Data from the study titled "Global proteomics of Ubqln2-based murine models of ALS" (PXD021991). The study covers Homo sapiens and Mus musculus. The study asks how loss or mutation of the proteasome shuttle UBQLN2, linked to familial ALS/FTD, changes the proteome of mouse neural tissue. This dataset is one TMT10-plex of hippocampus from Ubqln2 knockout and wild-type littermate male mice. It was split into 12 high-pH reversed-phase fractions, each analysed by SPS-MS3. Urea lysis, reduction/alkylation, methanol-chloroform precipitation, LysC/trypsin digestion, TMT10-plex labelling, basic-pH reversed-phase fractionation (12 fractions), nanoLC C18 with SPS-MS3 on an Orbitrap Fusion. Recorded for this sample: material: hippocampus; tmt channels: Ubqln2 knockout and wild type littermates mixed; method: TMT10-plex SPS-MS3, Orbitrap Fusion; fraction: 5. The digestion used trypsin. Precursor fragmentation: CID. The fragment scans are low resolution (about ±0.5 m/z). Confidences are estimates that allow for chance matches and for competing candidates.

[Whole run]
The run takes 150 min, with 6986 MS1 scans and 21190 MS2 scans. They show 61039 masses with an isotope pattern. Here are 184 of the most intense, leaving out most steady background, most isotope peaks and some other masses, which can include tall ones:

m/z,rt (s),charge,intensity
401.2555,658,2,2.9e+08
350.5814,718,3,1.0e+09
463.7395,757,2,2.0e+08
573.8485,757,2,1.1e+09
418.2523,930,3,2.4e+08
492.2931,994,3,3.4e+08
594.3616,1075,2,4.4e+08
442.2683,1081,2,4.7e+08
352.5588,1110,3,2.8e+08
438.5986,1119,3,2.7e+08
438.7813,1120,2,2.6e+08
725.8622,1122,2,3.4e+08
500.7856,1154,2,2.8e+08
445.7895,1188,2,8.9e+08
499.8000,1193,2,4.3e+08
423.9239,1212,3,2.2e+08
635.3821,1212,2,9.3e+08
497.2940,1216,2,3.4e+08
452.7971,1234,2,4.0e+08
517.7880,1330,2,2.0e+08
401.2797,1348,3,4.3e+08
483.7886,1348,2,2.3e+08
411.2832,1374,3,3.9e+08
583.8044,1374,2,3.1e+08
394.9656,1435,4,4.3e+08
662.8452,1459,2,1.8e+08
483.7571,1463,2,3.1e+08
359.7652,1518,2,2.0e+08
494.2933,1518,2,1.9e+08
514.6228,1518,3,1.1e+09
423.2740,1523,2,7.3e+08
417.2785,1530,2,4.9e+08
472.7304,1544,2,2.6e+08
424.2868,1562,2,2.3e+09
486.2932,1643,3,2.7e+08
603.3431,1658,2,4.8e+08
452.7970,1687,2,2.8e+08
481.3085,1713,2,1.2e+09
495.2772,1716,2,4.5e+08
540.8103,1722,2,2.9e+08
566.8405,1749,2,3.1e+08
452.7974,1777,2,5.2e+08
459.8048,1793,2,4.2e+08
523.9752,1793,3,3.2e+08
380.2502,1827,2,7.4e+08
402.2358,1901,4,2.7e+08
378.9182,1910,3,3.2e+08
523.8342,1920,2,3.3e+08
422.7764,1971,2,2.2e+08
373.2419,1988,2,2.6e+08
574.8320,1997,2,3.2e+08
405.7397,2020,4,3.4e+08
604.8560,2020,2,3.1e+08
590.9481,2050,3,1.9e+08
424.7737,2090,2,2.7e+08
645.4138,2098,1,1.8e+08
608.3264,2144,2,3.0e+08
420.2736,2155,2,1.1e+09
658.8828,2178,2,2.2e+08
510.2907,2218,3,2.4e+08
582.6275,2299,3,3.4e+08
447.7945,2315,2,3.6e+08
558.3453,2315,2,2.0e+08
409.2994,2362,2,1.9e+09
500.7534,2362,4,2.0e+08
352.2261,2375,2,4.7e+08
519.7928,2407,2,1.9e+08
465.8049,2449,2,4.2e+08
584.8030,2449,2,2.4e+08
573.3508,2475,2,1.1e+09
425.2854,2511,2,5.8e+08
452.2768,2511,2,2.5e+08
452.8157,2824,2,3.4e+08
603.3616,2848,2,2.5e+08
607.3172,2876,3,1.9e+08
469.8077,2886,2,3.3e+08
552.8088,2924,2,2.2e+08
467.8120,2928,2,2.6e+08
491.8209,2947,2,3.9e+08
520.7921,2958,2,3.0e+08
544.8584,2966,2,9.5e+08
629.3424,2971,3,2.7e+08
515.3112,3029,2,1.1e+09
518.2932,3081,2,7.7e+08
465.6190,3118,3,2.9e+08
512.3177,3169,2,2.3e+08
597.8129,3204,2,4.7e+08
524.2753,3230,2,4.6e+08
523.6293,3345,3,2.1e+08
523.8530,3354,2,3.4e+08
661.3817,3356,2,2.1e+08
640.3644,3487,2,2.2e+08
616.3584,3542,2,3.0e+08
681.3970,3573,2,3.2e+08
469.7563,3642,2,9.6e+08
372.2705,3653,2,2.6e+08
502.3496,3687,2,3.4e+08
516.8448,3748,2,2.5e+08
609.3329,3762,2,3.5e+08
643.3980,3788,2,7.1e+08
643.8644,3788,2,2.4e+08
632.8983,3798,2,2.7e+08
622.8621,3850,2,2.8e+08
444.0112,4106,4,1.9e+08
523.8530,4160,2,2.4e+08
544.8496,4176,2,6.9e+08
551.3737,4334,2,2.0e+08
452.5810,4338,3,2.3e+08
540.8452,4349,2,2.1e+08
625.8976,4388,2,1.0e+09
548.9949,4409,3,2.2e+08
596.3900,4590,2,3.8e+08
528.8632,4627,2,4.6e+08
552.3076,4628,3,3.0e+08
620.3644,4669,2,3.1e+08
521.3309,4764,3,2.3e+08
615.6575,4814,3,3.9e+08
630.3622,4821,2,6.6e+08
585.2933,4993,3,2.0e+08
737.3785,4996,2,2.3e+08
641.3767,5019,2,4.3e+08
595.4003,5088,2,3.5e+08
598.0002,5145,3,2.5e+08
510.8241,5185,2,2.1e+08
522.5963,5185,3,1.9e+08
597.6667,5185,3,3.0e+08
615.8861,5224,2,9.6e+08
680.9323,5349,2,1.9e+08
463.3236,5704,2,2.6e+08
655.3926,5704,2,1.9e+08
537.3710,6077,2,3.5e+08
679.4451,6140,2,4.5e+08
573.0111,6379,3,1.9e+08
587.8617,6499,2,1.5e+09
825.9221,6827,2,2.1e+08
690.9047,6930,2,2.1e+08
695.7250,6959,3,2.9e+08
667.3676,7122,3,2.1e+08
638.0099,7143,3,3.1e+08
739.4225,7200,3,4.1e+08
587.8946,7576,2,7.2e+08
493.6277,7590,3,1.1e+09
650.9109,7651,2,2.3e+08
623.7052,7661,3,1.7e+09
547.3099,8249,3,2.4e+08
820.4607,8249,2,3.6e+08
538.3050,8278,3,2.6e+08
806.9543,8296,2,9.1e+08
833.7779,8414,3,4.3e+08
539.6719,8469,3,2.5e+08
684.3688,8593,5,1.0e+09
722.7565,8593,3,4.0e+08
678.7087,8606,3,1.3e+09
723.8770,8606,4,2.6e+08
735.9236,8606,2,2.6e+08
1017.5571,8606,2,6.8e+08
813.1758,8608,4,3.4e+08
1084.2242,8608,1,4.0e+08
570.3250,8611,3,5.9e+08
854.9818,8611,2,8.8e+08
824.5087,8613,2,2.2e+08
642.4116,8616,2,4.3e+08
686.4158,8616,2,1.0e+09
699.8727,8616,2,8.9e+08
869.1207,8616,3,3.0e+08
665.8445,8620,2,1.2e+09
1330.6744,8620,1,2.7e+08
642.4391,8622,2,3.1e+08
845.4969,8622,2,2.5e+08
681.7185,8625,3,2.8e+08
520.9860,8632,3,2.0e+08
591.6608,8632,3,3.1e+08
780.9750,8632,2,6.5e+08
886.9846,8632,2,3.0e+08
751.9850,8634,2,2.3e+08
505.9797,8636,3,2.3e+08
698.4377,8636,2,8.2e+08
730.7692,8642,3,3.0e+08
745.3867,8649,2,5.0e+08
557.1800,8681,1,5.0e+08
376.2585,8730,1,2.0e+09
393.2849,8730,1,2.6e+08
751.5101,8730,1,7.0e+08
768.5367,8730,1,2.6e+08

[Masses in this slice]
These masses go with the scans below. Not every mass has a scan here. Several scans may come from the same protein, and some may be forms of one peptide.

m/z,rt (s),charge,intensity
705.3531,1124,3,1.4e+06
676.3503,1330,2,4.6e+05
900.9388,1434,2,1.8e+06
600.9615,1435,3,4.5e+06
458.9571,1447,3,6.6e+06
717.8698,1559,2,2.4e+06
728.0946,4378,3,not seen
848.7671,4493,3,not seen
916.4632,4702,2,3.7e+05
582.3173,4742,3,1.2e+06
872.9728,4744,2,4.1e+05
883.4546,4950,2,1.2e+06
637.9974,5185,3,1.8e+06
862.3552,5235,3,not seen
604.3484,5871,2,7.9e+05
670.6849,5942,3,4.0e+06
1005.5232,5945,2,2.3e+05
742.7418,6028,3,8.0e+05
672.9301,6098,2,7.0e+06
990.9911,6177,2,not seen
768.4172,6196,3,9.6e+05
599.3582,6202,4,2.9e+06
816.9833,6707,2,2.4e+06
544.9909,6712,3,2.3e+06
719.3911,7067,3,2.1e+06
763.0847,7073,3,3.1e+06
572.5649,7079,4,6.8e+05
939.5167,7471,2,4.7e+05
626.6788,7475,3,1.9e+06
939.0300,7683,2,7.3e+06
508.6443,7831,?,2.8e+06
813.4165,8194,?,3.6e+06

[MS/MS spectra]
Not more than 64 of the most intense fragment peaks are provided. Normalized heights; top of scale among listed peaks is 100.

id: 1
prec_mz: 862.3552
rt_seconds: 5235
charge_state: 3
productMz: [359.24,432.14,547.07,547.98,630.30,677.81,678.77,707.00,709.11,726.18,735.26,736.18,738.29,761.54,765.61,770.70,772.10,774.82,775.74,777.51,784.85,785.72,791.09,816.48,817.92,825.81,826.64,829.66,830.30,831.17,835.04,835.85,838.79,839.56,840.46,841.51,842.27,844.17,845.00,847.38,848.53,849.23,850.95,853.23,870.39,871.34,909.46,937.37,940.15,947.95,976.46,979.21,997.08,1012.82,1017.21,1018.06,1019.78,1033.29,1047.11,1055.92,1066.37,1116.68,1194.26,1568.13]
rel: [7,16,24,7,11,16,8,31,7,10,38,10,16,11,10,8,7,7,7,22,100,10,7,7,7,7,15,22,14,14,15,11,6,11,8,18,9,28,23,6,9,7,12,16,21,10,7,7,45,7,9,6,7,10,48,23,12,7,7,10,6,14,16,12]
First choice: [TMT6plex]-EATVM[Oxidation]C[Carbamidomethyl]EQC[Carbamidomethyl]DVFYC[Carbamidomethyl]DPC[Carbamidomethyl]R
Match confidence: firm
Protein: E3 ubiquitin-protein ligase TRIM9 (Trim9, Q8C7M3)
Identified fragments: b11++ 784.85, y7+ 1017.21, b13++ 940.15, b10++ 735.26, y5+ 707.00, y4+ 547.07, y7+ isotope 1018.06, b5+ 777.51, y6+ 870.39, b9++ 677.81, y3+ 432.14, b8+ 1194.26, y6-NH3+ 853.23, b14++ 1019.78, b4+ 630.30, b10-H2O++ 726.18, y6+ isotope 871.34, b12-H2O++ 849.23, b1+ 359.24, b6+ 937.37, y4+ isotope 547.98, b7+ 1066.37

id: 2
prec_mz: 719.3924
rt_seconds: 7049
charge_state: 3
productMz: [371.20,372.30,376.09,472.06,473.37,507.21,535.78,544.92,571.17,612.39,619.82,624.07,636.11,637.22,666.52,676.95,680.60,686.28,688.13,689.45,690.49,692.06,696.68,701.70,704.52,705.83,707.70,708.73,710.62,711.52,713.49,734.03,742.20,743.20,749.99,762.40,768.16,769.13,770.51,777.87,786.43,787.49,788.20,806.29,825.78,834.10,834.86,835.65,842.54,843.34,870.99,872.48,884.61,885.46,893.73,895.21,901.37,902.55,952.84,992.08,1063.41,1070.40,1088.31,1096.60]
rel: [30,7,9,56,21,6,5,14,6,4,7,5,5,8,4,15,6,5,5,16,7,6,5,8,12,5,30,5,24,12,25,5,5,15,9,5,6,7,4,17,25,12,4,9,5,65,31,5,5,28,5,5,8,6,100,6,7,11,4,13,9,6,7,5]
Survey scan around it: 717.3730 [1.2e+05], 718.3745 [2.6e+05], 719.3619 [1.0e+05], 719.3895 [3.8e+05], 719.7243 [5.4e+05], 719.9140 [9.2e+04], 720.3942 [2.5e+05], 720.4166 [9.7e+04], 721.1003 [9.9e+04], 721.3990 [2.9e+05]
First choice: [TMT6plex]-NYPLPSPAATEGGSLTPVR
Match confidence: good
Protein: Regulatory-associated protein of mTOR (Rptor, Q8K4Q0)
Identified fragments: b16++ 893.73, b15-H2O++ 834.10, y4+ 472.06, y3+ 371.20, b15++ 843.34, y8+ or b14++ 786.43, parent-H2O+++ 713.49, a4+ 689.45, b11-H2O++ 676.95, b13++ 743.20, b16-H2O++ or b6-NH3+ 884.61, y3+ isotope 372.30, b6+ 901.37, b2+ 507.21

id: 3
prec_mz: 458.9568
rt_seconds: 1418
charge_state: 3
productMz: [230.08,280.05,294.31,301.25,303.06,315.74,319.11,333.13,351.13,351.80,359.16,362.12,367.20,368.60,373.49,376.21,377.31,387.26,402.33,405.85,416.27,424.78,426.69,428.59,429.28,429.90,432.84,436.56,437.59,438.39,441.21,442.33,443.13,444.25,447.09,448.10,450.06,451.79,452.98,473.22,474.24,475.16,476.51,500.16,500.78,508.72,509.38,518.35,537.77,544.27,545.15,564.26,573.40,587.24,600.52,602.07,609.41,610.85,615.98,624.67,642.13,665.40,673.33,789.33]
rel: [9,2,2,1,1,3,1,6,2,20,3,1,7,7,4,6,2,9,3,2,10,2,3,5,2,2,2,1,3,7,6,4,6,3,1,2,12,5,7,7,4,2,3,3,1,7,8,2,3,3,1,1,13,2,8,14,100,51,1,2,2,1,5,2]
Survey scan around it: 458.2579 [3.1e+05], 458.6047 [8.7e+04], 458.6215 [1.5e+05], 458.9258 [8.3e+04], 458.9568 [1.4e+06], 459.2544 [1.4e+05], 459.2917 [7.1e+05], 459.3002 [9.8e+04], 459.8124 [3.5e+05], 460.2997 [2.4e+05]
First choice: unknown

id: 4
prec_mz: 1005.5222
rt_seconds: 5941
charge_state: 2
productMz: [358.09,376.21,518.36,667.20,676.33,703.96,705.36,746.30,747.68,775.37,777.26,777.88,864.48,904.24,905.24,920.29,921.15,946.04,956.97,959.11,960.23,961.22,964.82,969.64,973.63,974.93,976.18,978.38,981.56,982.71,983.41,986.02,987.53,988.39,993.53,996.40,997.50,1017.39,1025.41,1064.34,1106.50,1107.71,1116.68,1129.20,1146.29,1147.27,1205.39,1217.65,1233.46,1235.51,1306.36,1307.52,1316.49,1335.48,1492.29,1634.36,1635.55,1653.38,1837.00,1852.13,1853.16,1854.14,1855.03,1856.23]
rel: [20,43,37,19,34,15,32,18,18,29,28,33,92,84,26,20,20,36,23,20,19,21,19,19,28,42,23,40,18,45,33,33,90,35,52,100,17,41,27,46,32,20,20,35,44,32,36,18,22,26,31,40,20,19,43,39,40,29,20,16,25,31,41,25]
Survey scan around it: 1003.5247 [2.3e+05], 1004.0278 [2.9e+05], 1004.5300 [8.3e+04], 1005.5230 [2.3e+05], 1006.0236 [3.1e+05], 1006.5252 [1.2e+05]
First choice: [TMT6plex]-QC[Carbamidomethyl]WAELESTTQAK[TMT6plex]
Match confidence: firm
Protein: Spectrin beta chain (Sptbn4, Q8VIE5)
Identified fragments: parent-H2O++ 996.40, y6+ 864.48, b5+ 904.24, y7+ 993.53, b7+ 1146.29, y1+ 376.21, b6+ 1017.39, b2+ 518.36, y4+ or a3+ 676.33, b7+ isotope 1147.27, y8+ 1106.50, y10+ 1306.36, b4+ 775.37, y5+ 777.26, y9+ 1235.51, b5+ isotope 905.24, b8+ 1233.46, b1+ 358.09, b9-H2O+ 1316.49, y9-H2O+ 1217.65, b3+ 703.96

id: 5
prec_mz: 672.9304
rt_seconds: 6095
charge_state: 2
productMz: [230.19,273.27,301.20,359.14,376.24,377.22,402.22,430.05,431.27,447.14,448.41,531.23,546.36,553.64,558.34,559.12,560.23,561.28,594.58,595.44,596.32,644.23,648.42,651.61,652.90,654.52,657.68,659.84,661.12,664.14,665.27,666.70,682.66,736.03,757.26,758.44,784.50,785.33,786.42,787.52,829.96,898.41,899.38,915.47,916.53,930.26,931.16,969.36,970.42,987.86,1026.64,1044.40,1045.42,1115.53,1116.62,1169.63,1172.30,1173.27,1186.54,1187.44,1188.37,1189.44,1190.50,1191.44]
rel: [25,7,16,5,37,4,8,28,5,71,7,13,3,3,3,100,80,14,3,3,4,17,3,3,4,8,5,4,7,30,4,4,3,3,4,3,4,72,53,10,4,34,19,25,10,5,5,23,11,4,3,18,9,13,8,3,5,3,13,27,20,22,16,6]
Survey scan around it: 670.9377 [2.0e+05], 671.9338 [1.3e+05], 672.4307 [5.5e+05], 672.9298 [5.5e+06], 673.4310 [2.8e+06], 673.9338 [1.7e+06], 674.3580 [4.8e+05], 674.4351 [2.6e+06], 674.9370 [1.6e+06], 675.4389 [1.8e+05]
First choice: [TMT6plex]-AEEIIIAK[TMT6plex]
Match confidence: fair
Protein: Tubulin-specific chaperone E (Tbce, Q8CIV8), if the peptide is right
Identified fragments: b3+ 559.12, b5+ 785.33, y2+ 447.14, y5+ 786.42, y1+ 376.24, b6+ 898.41, parent-H2O++ 664.14, b2+ 430.05, y6+ 915.47, b7+ 969.36, b6+ isotope 899.38, y7+ 1044.40, a4+ 644.23, b1+ 301.20, a3+ 531.23, b7+ isotope 970.42, y5+ isotope 787.52, y6+ isotope 916.53, y7+ isotope 1045.42, a2+ 402.22, y1-NH3+ 359.14, y1+ isotope 377.22, y7-H2O+ 1026.64

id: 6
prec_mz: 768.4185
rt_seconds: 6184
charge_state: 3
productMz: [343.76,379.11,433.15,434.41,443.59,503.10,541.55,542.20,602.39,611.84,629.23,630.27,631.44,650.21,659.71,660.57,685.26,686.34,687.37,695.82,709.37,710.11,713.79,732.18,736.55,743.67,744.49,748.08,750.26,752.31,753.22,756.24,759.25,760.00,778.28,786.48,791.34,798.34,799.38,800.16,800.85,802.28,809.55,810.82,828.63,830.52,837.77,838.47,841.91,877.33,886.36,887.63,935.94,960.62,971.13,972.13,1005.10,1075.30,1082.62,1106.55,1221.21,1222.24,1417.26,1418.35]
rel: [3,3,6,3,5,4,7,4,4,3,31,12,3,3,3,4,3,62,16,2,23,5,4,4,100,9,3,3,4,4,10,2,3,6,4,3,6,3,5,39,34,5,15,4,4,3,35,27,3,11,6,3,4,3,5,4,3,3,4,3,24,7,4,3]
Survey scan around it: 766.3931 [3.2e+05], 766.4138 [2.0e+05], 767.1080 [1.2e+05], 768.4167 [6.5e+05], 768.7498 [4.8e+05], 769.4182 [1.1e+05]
First choice: [TMT6plex]-M[Oxidation]SDAQVQTDPVSIGPVGK[TMT6plex]
Match confidence: firm
Protein: Breast carcinoma-amplified sequence 1 homolog (Bcas1, Q80YN3)
Identified fragments: y5+ 686.34, b13-H2O++ 800.16, b14++ 837.77, y4+ 629.23, b11++ 709.37, y5+ isotope 687.37, b13++ 809.55, y4+ isotope 630.27, b6+ 877.33, b12++ 753.22, b12-H2O++ 743.67, y2+ 433.15, y6+ 799.38, a5+ 750.26, y9+ 1082.62, b16++ 935.94, b5+ 778.28, y12++ 713.79, b10++ 659.71, b4+ 650.21, b8+ 1106.55

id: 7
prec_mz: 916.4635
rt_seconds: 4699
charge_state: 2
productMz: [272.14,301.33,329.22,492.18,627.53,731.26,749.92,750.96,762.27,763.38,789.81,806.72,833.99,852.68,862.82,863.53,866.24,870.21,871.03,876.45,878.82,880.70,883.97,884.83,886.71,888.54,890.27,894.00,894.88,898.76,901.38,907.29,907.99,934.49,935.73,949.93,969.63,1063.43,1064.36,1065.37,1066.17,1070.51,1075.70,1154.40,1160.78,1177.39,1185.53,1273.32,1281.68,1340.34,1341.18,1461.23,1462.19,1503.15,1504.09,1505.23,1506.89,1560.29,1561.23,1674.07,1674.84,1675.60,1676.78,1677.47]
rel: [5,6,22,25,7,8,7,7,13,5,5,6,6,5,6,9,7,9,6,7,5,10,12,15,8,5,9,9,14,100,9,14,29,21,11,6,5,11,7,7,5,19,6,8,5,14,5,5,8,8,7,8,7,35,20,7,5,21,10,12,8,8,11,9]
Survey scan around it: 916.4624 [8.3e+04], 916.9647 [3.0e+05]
First choice: [TMT6plex]-VYYNEATGGNYVPR
Match confidence: firm
Protein: Tubulin beta-4A chain (Tubb4a, Q9D6F9)
Identified fragments: b5+ 898.76, b2+ 492.18, b1+ 329.22, y9+ 934.49, b7+ 1070.51, parent-H2O++ 907.29, y11+ 1177.39, y7+ 762.27, y10+ 1063.43, y8+ 863.53, y12+ 1340.34, b10-NH3+ 1281.68, a3+ 627.53, y10+ isotope 1064.36, y12+ isotope 1341.18, a1+ 301.33, y2+ 272.14, b6+ 969.63, y7+ isotope 763.38

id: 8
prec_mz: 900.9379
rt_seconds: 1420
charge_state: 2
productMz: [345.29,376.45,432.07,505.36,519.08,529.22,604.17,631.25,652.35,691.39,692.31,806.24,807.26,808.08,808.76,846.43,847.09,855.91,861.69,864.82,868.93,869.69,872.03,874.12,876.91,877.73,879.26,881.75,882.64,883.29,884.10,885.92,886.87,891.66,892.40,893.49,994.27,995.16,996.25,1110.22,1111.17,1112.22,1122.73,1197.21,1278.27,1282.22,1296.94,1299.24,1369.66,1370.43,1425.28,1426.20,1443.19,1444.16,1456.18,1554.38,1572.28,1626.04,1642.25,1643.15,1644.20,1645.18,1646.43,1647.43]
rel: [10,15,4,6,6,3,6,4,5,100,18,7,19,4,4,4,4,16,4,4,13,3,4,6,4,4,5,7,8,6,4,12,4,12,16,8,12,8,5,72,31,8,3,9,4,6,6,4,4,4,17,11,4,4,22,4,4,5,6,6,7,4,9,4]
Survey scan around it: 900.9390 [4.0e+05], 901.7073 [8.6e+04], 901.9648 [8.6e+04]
First choice: [TMT6plex]-DSSC[Carbamidomethyl]QTSN[Deamidated]SVEK[TMT6plex]
Match confidence: firm
Protein: Breast carcinoma-amplified sequence 1 homolog (Bcas1, Q80YN3)
Identified fragments: y4+ 691.39, b8+ 1110.22, b8+ isotope 1111.17, b5+ 807.26, y4+ isotope 692.31, b11+ 1425.28, parent-H2O++ 891.66, y7+ 994.27, b11+ isotope 1426.20, b1+ 345.29, b9+ 1197.21, y5+ 806.24, b3+ 519.08, y3+ 604.17, b5+ isotope 808.08, b10-H2O+ 1278.27, b2+ 432.07

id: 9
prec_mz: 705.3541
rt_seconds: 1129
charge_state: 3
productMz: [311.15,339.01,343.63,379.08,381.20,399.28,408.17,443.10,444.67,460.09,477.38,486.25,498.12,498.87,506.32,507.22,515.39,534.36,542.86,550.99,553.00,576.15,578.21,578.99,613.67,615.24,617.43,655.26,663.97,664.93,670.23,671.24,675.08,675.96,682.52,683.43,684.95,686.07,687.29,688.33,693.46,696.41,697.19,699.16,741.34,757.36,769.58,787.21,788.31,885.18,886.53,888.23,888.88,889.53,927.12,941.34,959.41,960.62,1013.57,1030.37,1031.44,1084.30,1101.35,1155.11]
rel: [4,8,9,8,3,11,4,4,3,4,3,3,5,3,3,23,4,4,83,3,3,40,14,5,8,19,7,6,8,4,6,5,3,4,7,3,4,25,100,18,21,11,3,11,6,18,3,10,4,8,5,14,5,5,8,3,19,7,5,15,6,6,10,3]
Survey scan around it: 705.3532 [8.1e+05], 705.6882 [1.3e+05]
First choice: [TMT6plex]-QQEAAQQAAATTASEHSR
Match confidence: firm
Protein: Sodium channel protein type 1 subunit alpha (Scn1a, A2APX8)
Identified fragments: b8++ or y11-NH3++ 542.86, y6+ or b4+ 686.07, y9+ 959.41, b5+ 757.36, y10+ 1030.37, y8+ 888.23, b9++ 578.21, y3+ 399.28, y11+ 1101.35, y7+ 787.21, y6++ or b4++ 343.63, b10++ 613.67, b6+ 885.18, y10+ isotope 1031.44, y7+ isotope 788.31, b2+ 486.25

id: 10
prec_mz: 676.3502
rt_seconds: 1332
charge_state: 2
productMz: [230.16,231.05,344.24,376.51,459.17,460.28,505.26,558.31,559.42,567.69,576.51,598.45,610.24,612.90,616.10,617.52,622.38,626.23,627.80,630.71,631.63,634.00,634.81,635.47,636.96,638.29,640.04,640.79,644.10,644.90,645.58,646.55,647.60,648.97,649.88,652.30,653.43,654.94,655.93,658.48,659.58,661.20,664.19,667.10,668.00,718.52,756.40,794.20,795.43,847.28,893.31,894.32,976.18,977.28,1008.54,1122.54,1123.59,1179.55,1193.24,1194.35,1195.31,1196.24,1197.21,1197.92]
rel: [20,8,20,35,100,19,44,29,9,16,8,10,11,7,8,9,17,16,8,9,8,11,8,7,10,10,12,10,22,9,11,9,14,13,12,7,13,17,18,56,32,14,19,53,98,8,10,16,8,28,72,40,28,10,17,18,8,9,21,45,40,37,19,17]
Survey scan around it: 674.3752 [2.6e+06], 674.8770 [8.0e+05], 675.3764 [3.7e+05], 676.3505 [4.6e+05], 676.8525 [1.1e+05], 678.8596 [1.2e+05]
First choice: [TMT6plex]-NDVC[Carbamidomethyl]EEK[TMT6plex]
Match confidence: firm
Protein: Zinc finger protein 609 (Znf609, Q8BZ47)
Identified fragments: b2+ 459.17, y5+ 893.31, parent-H2O++ 667.10, y2+ 505.26, y5+ isotope 894.32, y1+ 376.51, b3+ 558.31, b6+ 976.18, b5+ 847.28, b1+ 344.24, b2+ isotope 460.28, y6+ 1008.54, y4+ 794.20, b6+ isotope 977.28, b3+ isotope 559.42

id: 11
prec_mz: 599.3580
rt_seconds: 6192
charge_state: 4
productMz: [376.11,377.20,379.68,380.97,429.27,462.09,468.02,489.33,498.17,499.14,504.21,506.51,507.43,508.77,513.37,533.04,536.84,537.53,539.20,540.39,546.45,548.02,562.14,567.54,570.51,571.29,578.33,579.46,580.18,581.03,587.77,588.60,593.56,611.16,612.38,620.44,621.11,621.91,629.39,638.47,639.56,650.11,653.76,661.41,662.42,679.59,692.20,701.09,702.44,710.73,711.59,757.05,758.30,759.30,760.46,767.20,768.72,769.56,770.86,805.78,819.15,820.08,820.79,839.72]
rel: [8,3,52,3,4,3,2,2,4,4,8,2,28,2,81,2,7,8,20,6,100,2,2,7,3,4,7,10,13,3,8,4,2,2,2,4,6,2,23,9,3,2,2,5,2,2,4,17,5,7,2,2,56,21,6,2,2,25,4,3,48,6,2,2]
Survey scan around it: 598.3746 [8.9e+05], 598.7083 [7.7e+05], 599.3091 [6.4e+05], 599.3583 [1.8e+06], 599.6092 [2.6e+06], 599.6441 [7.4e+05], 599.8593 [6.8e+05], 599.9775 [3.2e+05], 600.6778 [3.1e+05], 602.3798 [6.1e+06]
First choice: [TMT6plex]-K[TMT6plex]IGSLDNITHVPGGGNK[TMT6plex]
Match confidence: firm
Protein: Microtubule-associated protein tau (Mapt, P10637)
Identified fragments: b11+++ or y14+++ 546.45, b10+++ 513.37, y6+ 758.30, y6++ or b3++ 379.68, b11++ or y14++ 819.15, b10++ 769.56, y6+ isotope 759.30, y9-H2O++ 539.20, b9++ 701.09, y1+ 376.11, y5+ 661.41, y5+ isotope 662.42

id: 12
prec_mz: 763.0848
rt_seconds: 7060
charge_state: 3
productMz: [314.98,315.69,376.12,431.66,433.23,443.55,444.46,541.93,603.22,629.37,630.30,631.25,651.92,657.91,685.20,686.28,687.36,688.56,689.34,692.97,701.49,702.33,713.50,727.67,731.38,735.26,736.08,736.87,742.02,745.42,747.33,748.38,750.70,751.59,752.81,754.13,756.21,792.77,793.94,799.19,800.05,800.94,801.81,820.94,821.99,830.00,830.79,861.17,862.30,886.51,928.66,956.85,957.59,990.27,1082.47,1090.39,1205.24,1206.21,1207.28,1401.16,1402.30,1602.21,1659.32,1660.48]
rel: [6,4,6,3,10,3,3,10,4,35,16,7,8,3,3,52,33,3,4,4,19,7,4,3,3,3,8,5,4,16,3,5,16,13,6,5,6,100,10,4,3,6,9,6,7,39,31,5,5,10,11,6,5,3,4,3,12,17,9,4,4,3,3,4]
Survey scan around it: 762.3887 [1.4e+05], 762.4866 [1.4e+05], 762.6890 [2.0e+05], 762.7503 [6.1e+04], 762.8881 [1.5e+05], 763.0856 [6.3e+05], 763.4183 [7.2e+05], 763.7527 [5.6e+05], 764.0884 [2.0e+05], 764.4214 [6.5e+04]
Against scan 6, the neutral mass is about 16.00 Da lighter. The peaks in common include scan 6's y2+, y4+ and y5+. Moved by the same mass, divided by the ion's charge: scan 6's b8+ to 1090.39, b10++ to 651.92, b11++ to 701.49, b13++ to 801.81, b14++ to 830.00.
First choice: [TMT6plex]-MSDAQVQTDPVSIGPVGK[TMT6plex]
Match confidence: firm
Protein: Breast carcinoma-amplified sequence 1 homolog (Bcas1, Q80YN3)
Identified fragments: b13-H2O++ 792.77, y5+ 686.28, b14++ 830.00, y4+ 629.37, b11++ 701.49, y4+ isotope 630.30, y9++ 541.93, y7+ 886.51, y2+ 433.23, b13++ 801.81, b10++ 651.92, y1+ 376.12, b14-H2O++ 820.94, b9++ 603.22, b8+ 1090.39

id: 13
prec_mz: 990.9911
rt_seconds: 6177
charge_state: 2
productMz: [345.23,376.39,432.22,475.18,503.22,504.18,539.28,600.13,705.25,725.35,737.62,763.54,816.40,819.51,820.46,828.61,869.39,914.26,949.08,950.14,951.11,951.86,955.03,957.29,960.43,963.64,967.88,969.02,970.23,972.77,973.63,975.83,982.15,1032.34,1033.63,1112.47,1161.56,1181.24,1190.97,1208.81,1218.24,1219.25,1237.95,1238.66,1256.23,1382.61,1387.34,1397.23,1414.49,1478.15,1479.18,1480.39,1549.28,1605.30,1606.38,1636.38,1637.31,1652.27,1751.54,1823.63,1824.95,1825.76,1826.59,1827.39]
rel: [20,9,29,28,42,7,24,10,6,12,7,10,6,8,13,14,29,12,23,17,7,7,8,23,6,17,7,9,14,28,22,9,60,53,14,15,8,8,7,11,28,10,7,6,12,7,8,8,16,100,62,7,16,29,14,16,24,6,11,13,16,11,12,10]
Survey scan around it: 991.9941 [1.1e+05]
First choice: [TMT6plex]-DSAPYGEYGSWYK[TMT6plex]
Match confidence: firm
Protein: Kinesin light chain (Klc2, Q91YS4)
Identified fragments: parent-H2O++ 982.15, y6+ 1032.34, b3+ 503.22, b2+ 432.22, y5+ 869.39, a3+ 475.18, y2+ 539.28, b1+ 345.23, b8+ 1112.47, b6+ 820.46, y3+ 725.35, b4+ 600.13, b5+ 763.54, y1+ 376.39, y7+ 1161.56, b3+ isotope 504.18, b10-H2O+ 1238.66

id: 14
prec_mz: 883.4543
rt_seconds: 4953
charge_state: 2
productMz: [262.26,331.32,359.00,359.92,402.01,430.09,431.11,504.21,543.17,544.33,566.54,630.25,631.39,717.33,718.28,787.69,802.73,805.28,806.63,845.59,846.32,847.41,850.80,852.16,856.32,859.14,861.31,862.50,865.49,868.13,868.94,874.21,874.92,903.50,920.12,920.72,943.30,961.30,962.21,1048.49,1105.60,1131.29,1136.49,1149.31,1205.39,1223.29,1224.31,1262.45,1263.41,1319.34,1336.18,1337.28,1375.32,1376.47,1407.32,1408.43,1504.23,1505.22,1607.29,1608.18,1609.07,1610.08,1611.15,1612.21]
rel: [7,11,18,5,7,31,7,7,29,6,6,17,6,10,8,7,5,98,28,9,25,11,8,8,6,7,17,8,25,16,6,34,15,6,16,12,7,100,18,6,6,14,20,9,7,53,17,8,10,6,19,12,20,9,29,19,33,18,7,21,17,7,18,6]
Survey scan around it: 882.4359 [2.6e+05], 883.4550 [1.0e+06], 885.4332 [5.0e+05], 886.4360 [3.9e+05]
First choice: [TMT6plex]-EALSSEDSTLLESR
Match confidence: firm
Protein: 1-phosphatidylinositol 3-phosphate 5-kinase (Pikfyve, Q9Z1T6)
Identified fragments: b7+ 961.30, y7+ 805.28, y11+ 1223.29, parent-H2O++ 874.21, b2+ 430.09, b3+ 543.17, y13+ 1407.32, b6+ 846.32, y10+ 1136.49, b11+ 1375.32, y13+ isotope 1408.43, b7+ isotope 962.21, b1+ 359.00, y11+ isotope 1224.31, b4+ 630.25, y8+ 920.12, b9-H2O+ 1131.29, b6+ isotope 847.41, b5+ 717.33, b9+ 1149.31, b11+ isotope 1376.47, b10+ 1262.45, y4+ 504.21, b7-H2O+ 943.30, b2+ isotope 431.11, y11-H2O+ 1205.39, a2+ 402.01, b3+ isotope 544.33, b4+ isotope 631.39, b8+ 1048.49, y12-NH3+ 1319.34, b1+ isotope 359.92

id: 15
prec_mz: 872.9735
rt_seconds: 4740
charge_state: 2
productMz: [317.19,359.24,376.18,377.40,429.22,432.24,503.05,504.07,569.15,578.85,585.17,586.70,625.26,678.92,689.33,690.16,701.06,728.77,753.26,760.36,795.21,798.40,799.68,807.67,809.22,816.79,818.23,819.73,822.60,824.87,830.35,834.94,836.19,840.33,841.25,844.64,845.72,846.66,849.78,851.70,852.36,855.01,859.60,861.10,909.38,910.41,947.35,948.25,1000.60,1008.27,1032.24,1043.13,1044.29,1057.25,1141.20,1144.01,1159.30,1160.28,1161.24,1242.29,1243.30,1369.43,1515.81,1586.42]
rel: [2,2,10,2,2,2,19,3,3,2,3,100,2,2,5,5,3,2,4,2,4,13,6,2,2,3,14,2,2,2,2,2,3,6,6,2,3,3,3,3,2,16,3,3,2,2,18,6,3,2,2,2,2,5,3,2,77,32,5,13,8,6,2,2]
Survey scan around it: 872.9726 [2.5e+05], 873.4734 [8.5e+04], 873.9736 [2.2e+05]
First choice: [TMT6plex]-SADSVEEPDPLK[TMT6plex]
Match confidence: firm
Protein: Junctional cadherin 5-associated protein (Jcad, Q5DTX6)
Identified fragments: y3+ 586.70, b9+ 1159.30, b9+ isotope 1160.28, b3+ 503.05, b7+ 947.35, b6+ 818.23, y9+ 1242.29, y5+ 798.40, y1+ 376.18, y9+ isotope 1243.30, b7+ isotope 948.25, b11+ 1369.43, b5+ 689.33, b3+ isotope 504.07, y6-NH3+ 910.41

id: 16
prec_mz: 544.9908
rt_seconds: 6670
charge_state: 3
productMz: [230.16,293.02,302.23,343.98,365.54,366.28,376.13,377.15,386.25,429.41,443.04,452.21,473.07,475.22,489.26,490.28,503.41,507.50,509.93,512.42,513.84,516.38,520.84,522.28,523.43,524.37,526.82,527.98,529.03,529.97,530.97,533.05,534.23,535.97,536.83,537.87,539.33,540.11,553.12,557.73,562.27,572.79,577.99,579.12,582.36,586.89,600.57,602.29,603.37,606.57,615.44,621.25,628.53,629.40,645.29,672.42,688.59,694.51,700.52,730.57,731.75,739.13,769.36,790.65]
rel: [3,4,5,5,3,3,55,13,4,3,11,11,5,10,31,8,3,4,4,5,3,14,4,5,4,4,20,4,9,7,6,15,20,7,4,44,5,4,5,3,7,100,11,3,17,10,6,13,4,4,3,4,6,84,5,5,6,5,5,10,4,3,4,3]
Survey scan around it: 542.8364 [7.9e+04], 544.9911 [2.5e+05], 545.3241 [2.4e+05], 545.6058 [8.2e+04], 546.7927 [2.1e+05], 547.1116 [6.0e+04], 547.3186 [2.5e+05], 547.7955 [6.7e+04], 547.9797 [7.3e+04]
First choice: [TMT6plex]-DEQSTLQLLK[TMT6plex]
Match confidence: firm
Protein: Spectrin beta chain (Sptbn4, Q8VIE5)
Identified fragments: b8++ 572.79, b9++ 629.40, y1+ 376.13, y2+ 489.26, y7++ or b7++ 516.38, y1+ isotope 377.15, y3+ or b3+ 602.29, b6++ 452.21, y4+ 730.57, y2+ isotope 490.28, y4+ isotope 731.75

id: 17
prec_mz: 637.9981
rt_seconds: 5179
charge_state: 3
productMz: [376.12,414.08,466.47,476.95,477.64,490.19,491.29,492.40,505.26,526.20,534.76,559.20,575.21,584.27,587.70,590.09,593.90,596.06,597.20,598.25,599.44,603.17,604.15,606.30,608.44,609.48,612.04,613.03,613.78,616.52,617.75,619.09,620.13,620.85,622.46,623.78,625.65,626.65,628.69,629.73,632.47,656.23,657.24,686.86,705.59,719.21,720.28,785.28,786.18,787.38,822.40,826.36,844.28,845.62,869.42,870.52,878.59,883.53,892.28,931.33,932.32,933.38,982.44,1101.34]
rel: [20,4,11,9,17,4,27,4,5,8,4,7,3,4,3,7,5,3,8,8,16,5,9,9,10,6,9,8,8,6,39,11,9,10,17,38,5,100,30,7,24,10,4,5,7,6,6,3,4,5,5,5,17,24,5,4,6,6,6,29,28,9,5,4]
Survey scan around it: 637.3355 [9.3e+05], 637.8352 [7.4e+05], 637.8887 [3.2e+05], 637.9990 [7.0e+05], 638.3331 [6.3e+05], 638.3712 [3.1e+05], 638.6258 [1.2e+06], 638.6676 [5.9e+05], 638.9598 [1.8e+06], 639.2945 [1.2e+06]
First choice: [TMT6plex]-ALLEMGHPDSEQISR
Match confidence: firm
Protein: Spectrin beta chain (Sptbn4, Q8VIE5)
Identified fragments: y11++ 628.69, y8+ 931.33, b7++ 491.29, y10+++ 376.12, b6+ 844.28, y8++ 466.47, b4+ 656.23, b9++ 597.20, y6+ 719.21, b5+ 787.38, b14++ 869.42, b4+ isotope 657.24, y9++ 534.76, b2+ 414.08

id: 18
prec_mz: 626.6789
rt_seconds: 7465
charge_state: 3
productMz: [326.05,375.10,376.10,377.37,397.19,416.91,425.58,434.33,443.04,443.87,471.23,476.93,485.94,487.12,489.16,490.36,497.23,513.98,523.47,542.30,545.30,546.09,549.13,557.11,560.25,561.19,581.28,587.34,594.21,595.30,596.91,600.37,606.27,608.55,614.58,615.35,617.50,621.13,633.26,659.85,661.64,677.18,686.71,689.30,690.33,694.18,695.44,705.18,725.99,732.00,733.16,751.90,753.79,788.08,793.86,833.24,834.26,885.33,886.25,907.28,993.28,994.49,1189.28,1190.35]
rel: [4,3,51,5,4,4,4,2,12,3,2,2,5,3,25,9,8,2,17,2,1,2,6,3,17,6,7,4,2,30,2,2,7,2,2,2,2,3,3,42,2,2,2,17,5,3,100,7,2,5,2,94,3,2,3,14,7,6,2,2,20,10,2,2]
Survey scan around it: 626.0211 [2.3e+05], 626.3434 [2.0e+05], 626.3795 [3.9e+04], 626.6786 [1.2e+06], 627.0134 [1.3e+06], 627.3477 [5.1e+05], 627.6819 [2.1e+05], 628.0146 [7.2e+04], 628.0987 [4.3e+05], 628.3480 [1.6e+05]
First choice: [TMT6plex]-DNFVQC[Carbamidomethyl]PVEALK[TMT6plex]
Match confidence: firm
Protein: Nocturnin (Noct, O35710)
Identified fragments: b10++ 695.44, b11++ 751.90, y1+ 376.10, b9++ 659.85, b8++ 595.30, y2+ 489.16, b6+ 993.28, y7++ 523.47, y4+ 689.30, y3+ 560.25, b5+ 833.24, y6++ 443.04, b6++ 497.23, b3+ 606.27, b4+ 705.18, b5+ isotope 834.26, y3+ isotope 561.19, y6+ 885.33, y4+ isotope 690.33, y8++ 587.34, y6+ isotope 886.25

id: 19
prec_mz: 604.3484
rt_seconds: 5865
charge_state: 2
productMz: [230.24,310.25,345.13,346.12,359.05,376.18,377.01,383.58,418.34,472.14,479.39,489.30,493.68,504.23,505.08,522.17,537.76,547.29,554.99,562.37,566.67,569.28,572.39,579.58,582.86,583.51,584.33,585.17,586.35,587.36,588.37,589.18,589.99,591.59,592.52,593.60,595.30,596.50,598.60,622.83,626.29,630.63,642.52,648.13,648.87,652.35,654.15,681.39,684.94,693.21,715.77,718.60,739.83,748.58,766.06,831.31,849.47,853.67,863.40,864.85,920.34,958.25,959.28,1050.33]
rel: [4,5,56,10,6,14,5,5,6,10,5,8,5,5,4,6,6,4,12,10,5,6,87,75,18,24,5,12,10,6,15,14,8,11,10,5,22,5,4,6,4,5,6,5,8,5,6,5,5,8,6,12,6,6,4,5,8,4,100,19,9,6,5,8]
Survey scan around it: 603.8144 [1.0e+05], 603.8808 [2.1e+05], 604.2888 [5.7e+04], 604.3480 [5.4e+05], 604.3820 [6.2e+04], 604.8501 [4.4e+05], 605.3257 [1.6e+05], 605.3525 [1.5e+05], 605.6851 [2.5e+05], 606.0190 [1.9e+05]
First choice: [TMT6plex]-ELLYDGLR
Match confidence: firm
Protein: Protein sidekick-2 (Sdk2, Q6V4S5)
Identified fragments: b5+ 863.40, y3+ 345.13, parent-H2O++ 595.30, b3+ 585.17, b2+ 472.14, b6+ 920.34, y7+ 849.47, b1+ 359.05, y7-H2O+ 831.31

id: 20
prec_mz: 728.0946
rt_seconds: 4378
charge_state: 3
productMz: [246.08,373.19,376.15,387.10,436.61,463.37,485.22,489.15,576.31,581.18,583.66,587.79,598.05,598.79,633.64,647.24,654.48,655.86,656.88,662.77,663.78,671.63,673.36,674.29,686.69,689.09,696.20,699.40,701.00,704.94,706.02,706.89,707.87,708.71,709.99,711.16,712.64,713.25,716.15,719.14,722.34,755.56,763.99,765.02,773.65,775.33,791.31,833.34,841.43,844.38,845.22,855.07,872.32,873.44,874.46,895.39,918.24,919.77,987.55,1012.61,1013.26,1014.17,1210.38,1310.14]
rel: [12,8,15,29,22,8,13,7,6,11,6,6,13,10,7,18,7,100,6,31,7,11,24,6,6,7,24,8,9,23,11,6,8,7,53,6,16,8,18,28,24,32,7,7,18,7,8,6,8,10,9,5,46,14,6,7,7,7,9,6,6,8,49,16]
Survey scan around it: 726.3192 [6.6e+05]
First choice: [TMT6plex]-K[TMT6plex]GEVPPEEQGPSIK[TMT6plex]
Match confidence: firm
Protein: Protein unc-13 homolog A (Unc13a, Q4KUS2)
Identified fragments: y10++ 655.86, b4+ 872.32, b10++ 755.56, b8++ 662.77, b3++ 387.10, y4+ 673.36, parent-H2O+++ 722.34, b4++ 436.61, b3+ 773.65, y1+ 376.15, b4+ isotope 873.44, b5++ or y7-H2O++ 485.22, y7+ 987.55, y6-NH3+ 841.43, y2+ 489.15, y4+ isotope 674.29, y3+ 576.31

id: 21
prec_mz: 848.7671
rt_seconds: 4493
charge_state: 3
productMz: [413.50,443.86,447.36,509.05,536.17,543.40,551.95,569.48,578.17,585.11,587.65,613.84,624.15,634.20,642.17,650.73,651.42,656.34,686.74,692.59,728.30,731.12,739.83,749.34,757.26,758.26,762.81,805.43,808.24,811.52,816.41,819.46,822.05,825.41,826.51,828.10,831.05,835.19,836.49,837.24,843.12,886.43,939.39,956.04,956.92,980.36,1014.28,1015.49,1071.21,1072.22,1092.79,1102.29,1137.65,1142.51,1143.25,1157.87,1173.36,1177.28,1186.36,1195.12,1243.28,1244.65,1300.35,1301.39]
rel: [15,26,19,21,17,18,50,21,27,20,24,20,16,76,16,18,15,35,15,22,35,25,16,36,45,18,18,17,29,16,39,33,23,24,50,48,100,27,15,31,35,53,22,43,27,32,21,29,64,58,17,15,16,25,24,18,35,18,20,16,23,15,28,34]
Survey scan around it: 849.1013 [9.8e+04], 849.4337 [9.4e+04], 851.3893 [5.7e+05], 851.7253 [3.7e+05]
First choice: [TMT6plex]-LLEATSGSGGAAGTAGGAHDLSSTAR
Match confidence: firm
Protein: Spectrin beta chain (Sptbn4, Q8VIE5)
Identified fragments: y6+ 634.20, y11+ 1071.21, y8+ 886.43, b5+ 757.26, b20++ 956.04, y7+ 749.34, b11+ 1173.36, b4+ 656.34, b15-H2O++ 728.30, b13+ 1301.39, y23++ 980.36, y14+ 1300.35, y7-H2O+ 731.12, y12+ 1142.51, y13+ 1243.28, y10+ 1014.28, b3+ 585.11, b5+ isotope 758.26, y14++ 650.73, y11++ 536.17, b10+ 1102.29, b13++ 651.42, b12+ 1244.65

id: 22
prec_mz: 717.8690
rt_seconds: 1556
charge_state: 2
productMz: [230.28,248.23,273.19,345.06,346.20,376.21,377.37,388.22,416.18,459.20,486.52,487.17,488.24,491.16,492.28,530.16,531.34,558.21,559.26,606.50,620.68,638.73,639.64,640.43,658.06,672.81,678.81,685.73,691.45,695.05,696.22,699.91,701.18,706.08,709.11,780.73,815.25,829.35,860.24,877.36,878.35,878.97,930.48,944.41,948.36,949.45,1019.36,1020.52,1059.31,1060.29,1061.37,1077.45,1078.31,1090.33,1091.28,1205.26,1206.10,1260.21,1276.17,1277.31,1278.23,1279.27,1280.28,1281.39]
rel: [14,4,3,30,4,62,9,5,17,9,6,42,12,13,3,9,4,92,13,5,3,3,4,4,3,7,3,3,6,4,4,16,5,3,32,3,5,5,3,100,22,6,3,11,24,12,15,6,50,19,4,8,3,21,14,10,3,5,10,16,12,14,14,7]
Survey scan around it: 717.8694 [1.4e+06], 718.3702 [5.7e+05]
First choice: [TMT6plex]-DAAAPC[Carbamidomethyl]EDK[TMT6plex]
Match confidence: firm
Protein: Junctional cadherin 5-associated protein (Jcad, Q5DTX6)
Identified fragments: y5+ 877.36, b4+ 558.21, y1+ 376.21, b8+ 1059.31, b3+ 487.17, parent-H2O++ 709.11, b1+ 345.06, y6+ 948.36, y5+ isotope 878.35, y8+ 1090.33, b8+ isotope 1060.29, b2+ 416.18, y7+ 1019.36, y8+ isotope 1091.28, y2+ 491.16, b4+ isotope 559.26, b3+ isotope 488.24, y6+ isotope 949.45, b7+ 944.41, a3+ 459.20, y1+ isotope 377.37, y7+ isotope 1020.52, a2+ 388.22, b6+ 815.25, y6-H2O+ 930.48, y2+ isotope 492.28, y5-NH3+ 860.24

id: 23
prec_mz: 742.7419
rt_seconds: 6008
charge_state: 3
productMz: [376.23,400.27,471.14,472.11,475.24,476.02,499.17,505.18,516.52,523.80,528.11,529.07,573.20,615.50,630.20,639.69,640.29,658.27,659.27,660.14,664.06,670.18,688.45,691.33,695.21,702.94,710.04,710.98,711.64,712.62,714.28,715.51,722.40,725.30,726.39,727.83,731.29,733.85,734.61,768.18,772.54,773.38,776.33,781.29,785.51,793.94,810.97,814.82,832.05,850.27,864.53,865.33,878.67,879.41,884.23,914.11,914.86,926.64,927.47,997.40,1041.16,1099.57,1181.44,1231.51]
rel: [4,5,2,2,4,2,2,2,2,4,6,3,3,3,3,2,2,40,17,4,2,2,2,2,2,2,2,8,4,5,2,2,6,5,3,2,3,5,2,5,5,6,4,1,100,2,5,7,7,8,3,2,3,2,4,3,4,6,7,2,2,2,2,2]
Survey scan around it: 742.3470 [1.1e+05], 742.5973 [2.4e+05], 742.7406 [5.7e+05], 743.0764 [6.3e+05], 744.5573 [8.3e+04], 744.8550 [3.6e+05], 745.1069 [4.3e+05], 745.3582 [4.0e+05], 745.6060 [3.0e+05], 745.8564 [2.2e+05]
First choice: [TMT6plex]-LESVPPPPPSPSAAAAGAPGAR
Match confidence: good
Protein: Arf-GAP with GTPase, ANK repeat and PH domain-containing protein 2 (Agap2, Q3UHD9)
Identified fragments: b4+ 658.27, b4+ isotope 659.27, y6+ 528.11, y4+ 400.27, y6+ isotope 529.07, y5+ 471.14, b4-H2O+ 640.29

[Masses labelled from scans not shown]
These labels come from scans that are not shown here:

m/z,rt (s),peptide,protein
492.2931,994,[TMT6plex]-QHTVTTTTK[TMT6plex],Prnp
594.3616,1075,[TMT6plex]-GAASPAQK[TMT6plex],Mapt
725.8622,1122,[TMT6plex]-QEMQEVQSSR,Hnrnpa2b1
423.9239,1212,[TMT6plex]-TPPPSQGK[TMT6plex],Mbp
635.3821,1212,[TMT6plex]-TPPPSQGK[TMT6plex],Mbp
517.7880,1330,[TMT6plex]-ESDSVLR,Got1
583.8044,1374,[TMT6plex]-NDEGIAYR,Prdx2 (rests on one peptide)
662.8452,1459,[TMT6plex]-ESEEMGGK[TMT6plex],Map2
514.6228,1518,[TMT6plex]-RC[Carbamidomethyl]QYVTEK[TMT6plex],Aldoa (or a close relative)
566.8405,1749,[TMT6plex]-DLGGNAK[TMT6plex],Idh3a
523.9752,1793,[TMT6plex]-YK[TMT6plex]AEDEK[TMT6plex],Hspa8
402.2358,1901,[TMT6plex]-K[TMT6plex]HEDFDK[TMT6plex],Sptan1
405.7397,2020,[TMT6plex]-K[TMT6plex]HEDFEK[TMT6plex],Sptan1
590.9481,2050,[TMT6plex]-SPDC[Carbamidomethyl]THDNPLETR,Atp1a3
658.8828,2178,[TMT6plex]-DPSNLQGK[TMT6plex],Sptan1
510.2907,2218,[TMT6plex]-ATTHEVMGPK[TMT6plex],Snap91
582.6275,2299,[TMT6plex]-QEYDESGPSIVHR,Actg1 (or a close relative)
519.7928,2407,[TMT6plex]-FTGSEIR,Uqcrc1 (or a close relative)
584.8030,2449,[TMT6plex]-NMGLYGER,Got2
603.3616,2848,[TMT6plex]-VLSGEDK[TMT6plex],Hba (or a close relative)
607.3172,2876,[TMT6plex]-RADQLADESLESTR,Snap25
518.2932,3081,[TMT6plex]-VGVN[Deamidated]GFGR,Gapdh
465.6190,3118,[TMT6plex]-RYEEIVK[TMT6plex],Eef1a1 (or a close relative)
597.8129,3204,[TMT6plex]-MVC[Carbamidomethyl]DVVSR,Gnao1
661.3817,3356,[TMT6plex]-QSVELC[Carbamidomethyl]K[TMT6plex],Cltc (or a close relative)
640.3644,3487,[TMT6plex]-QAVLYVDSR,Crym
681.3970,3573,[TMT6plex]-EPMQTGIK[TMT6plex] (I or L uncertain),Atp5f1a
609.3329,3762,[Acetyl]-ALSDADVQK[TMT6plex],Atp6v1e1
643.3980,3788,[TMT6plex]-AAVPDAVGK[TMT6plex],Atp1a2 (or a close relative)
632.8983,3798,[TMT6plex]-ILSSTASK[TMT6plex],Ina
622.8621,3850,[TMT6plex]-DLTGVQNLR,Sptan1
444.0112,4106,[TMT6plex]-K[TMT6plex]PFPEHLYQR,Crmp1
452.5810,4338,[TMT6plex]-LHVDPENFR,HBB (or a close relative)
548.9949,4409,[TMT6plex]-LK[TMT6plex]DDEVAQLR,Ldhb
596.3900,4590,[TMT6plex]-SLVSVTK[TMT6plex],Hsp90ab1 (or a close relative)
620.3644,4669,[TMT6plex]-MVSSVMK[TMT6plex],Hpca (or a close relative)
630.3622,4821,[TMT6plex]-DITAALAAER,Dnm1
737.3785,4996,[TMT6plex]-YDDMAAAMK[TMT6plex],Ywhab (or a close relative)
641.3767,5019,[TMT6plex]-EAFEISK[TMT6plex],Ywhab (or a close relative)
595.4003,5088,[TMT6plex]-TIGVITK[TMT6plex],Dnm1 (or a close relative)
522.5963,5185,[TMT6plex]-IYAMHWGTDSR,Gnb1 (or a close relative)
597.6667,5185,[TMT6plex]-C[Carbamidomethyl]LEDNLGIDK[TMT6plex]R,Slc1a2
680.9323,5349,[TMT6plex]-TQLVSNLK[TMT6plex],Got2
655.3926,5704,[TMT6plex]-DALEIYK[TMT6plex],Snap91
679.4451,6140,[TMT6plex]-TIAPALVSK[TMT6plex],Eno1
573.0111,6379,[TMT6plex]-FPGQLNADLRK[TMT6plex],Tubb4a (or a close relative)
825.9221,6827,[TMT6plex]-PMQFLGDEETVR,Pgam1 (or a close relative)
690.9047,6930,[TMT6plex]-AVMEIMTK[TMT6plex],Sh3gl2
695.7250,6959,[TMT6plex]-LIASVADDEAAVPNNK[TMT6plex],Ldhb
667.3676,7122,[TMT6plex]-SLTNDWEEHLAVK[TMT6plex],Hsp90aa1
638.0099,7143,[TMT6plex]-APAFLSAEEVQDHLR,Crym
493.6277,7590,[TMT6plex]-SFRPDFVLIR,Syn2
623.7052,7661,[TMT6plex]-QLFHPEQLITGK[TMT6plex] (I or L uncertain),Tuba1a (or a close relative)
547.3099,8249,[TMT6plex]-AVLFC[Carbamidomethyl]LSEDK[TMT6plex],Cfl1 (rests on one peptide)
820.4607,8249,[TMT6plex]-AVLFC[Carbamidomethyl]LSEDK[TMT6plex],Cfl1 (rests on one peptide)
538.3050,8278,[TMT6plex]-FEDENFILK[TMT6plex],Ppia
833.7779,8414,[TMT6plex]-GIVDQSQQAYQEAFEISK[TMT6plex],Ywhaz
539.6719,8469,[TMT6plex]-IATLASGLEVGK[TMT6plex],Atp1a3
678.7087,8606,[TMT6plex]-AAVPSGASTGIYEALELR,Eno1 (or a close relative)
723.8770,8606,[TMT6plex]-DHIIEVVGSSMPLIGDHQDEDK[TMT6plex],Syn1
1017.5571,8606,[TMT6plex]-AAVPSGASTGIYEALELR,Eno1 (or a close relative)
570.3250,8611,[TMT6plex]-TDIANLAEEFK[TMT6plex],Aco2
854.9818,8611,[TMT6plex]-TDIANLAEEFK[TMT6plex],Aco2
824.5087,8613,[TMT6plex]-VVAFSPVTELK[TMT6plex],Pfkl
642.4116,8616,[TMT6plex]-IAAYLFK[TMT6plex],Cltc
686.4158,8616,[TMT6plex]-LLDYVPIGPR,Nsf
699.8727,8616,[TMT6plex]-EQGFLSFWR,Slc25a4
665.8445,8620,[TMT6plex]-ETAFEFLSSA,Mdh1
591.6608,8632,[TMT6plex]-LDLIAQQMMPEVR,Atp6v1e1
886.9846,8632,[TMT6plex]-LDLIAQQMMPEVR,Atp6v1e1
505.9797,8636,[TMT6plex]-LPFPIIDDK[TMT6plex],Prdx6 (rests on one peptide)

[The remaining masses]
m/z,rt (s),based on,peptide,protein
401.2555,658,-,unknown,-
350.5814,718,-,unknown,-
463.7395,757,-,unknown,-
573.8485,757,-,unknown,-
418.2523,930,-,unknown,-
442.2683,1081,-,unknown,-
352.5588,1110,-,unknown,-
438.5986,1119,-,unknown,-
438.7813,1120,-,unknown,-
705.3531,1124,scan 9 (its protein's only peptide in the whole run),[TMT6plex]-QQEAAQQAAATTASEHSR,Scn1a (rests on one peptide)
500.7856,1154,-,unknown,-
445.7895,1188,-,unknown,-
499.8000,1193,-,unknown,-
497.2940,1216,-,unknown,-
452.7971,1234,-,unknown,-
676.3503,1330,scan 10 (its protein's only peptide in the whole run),[TMT6plex]-NDVC[Carbamidomethyl]EEK[TMT6plex],Znf609 (rests on one peptide)
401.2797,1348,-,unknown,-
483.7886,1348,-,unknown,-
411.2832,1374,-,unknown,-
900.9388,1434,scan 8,[TMT6plex]-DSSC[Carbamidomethyl]QTSN[Deamidated]SVEK[TMT6plex],Bcas1
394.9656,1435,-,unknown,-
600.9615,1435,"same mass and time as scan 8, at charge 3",[TMT6plex]-DSSC[Carbamidomethyl]QTSN[Deamidated]SVEK[TMT6plex],Bcas1
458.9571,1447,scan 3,unknown,-
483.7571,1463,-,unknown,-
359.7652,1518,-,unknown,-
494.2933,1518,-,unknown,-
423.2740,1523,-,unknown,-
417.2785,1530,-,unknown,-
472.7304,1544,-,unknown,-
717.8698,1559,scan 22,[TMT6plex]-DAAAPC[Carbamidomethyl]EDK[TMT6plex],Jcad
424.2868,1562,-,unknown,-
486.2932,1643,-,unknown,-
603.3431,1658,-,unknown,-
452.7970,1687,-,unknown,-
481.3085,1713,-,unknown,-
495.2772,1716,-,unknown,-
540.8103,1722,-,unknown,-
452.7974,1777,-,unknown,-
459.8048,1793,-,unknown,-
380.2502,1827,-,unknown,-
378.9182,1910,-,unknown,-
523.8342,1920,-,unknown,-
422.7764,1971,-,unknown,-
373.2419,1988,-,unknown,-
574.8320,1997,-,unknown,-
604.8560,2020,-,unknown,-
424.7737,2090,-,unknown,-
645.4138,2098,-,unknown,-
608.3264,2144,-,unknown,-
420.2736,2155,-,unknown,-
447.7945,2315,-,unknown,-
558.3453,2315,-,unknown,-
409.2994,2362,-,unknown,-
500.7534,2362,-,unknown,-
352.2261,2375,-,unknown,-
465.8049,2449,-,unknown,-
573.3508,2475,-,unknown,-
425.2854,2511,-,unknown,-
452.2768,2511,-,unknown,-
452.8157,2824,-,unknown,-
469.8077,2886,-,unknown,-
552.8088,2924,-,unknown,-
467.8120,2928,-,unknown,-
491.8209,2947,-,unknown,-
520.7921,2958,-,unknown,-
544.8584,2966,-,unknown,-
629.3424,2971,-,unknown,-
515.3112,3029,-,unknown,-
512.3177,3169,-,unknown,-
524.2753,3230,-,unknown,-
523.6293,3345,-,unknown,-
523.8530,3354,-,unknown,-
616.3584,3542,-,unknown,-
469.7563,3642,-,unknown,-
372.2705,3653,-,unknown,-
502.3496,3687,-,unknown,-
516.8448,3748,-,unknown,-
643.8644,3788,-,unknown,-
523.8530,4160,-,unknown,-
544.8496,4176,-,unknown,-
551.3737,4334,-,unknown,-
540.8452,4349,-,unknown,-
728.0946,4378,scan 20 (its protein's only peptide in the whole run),[TMT6plex]-K[TMT6plex]GEVPPEEQGPSIK[TMT6plex],Unc13a (rests on one peptide)
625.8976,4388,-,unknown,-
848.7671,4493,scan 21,[TMT6plex]-LLEATSGSGGAAGTAGGAHDLSSTAR,Sptbn4
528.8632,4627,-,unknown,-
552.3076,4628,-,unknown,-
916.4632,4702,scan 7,[TMT6plex]-VYYNEATGGNYVPR,Tubb4a
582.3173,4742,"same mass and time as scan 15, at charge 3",[TMT6plex]-SADSVEEPDPLK[TMT6plex],Jcad
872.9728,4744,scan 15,[TMT6plex]-SADSVEEPDPLK[TMT6plex],Jcad
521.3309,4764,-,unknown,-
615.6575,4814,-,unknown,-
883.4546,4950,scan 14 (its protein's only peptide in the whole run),[TMT6plex]-EALSSEDSTLLESR,Pikfyve (rests on one peptide)
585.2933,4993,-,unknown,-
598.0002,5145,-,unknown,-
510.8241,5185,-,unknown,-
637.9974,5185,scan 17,[TMT6plex]-ALLEMGHPDSEQISR,Sptbn4
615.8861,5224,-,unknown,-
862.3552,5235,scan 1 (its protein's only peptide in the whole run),[TMT6plex]-EATVM[Oxidation]C[Carbamidomethyl]EQC[Carbamidomethyl]DVFYC[Carbamidomethyl]DPC[Carbamidomethyl]R,Trim9 (rests on one peptide)
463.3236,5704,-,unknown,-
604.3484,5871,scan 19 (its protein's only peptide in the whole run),[TMT6plex]-ELLYDGLR,Sdk2 (rests on one peptide)
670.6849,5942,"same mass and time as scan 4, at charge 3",[TMT6plex]-QC[Carbamidomethyl]WAELESTTQAK[TMT6plex],Sptbn4
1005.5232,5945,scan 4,[TMT6plex]-QC[Carbamidomethyl]WAELESTTQAK[TMT6plex],Sptbn4
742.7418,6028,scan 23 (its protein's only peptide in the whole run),[TMT6plex]-LESVPPPPPSPSAAAAGAPGAR,Agap2 (rests on one peptide)
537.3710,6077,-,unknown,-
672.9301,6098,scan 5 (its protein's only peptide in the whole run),[TMT6plex]-AEEIIIAK[TMT6plex] (uncertain),"Tbce, if the peptide is right (rests on one peptide)"
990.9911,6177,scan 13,[TMT6plex]-DSAPYGEYGSWYK[TMT6plex],Klc2
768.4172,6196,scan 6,[TMT6plex]-M[Oxidation]SDAQVQTDPVSIGPVGK[TMT6plex],Bcas1
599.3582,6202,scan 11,[TMT6plex]-K[TMT6plex]IGSLDNITHVPGGGNK[TMT6plex],Mapt
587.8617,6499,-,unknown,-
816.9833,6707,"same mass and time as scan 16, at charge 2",[TMT6plex]-DEQSTLQLLK[TMT6plex],Sptbn4
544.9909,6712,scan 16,[TMT6plex]-DEQSTLQLLK[TMT6plex],Sptbn4
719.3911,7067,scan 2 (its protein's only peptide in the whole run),[TMT6plex]-NYPLPSPAATEGGSLTPVR,Rptor (rests on one peptide)
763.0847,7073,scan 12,[TMT6plex]-MSDAQVQTDPVSIGPVGK[TMT6plex],Bcas1
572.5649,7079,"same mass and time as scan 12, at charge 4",[TMT6plex]-MSDAQVQTDPVSIGPVGK[TMT6plex],Bcas1
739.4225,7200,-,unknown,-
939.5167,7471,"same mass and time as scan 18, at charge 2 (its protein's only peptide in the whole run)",[TMT6plex]-DNFVQC[Carbamidomethyl]PVEALK[TMT6plex],Noct (rests on one peptide)
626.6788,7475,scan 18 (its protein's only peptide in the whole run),[TMT6plex]-DNFVQC[Carbamidomethyl]PVEALK[TMT6plex],Noct (rests on one peptide)
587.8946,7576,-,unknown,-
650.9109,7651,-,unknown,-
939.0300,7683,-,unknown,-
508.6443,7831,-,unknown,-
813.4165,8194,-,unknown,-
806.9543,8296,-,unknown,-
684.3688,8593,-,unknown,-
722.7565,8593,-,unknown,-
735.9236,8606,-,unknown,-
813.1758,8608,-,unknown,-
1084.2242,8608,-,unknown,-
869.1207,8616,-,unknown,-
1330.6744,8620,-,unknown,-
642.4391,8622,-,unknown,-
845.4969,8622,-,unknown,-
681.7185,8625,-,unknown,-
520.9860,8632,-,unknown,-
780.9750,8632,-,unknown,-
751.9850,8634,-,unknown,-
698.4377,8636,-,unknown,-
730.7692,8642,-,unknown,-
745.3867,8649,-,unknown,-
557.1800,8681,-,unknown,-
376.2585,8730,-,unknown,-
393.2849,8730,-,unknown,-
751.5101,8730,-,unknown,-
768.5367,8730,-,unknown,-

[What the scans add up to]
- Scans 4, 16, 17 and 21: 4 peptides of Spectrin beta chain (Sptbn4, Q8VIE5). These scans cover residues 667-692, 1386-1398, 1648-1657 and 1682-1696 of its 2561 residues.
- Scans 6, 8 and 12: 2 peptides of Breast carcinoma-amplified sequence 1 homolog (Bcas1, Q80YN3). These scans cover residues 511-522 and 614-631 of its 633 residues.
- Scans 15 and 22: 2 peptides of Junctional cadherin 5-associated protein (Jcad, Q5DTX6). These scans cover residues 18-26 and 1245-1256 of its 1320 residues.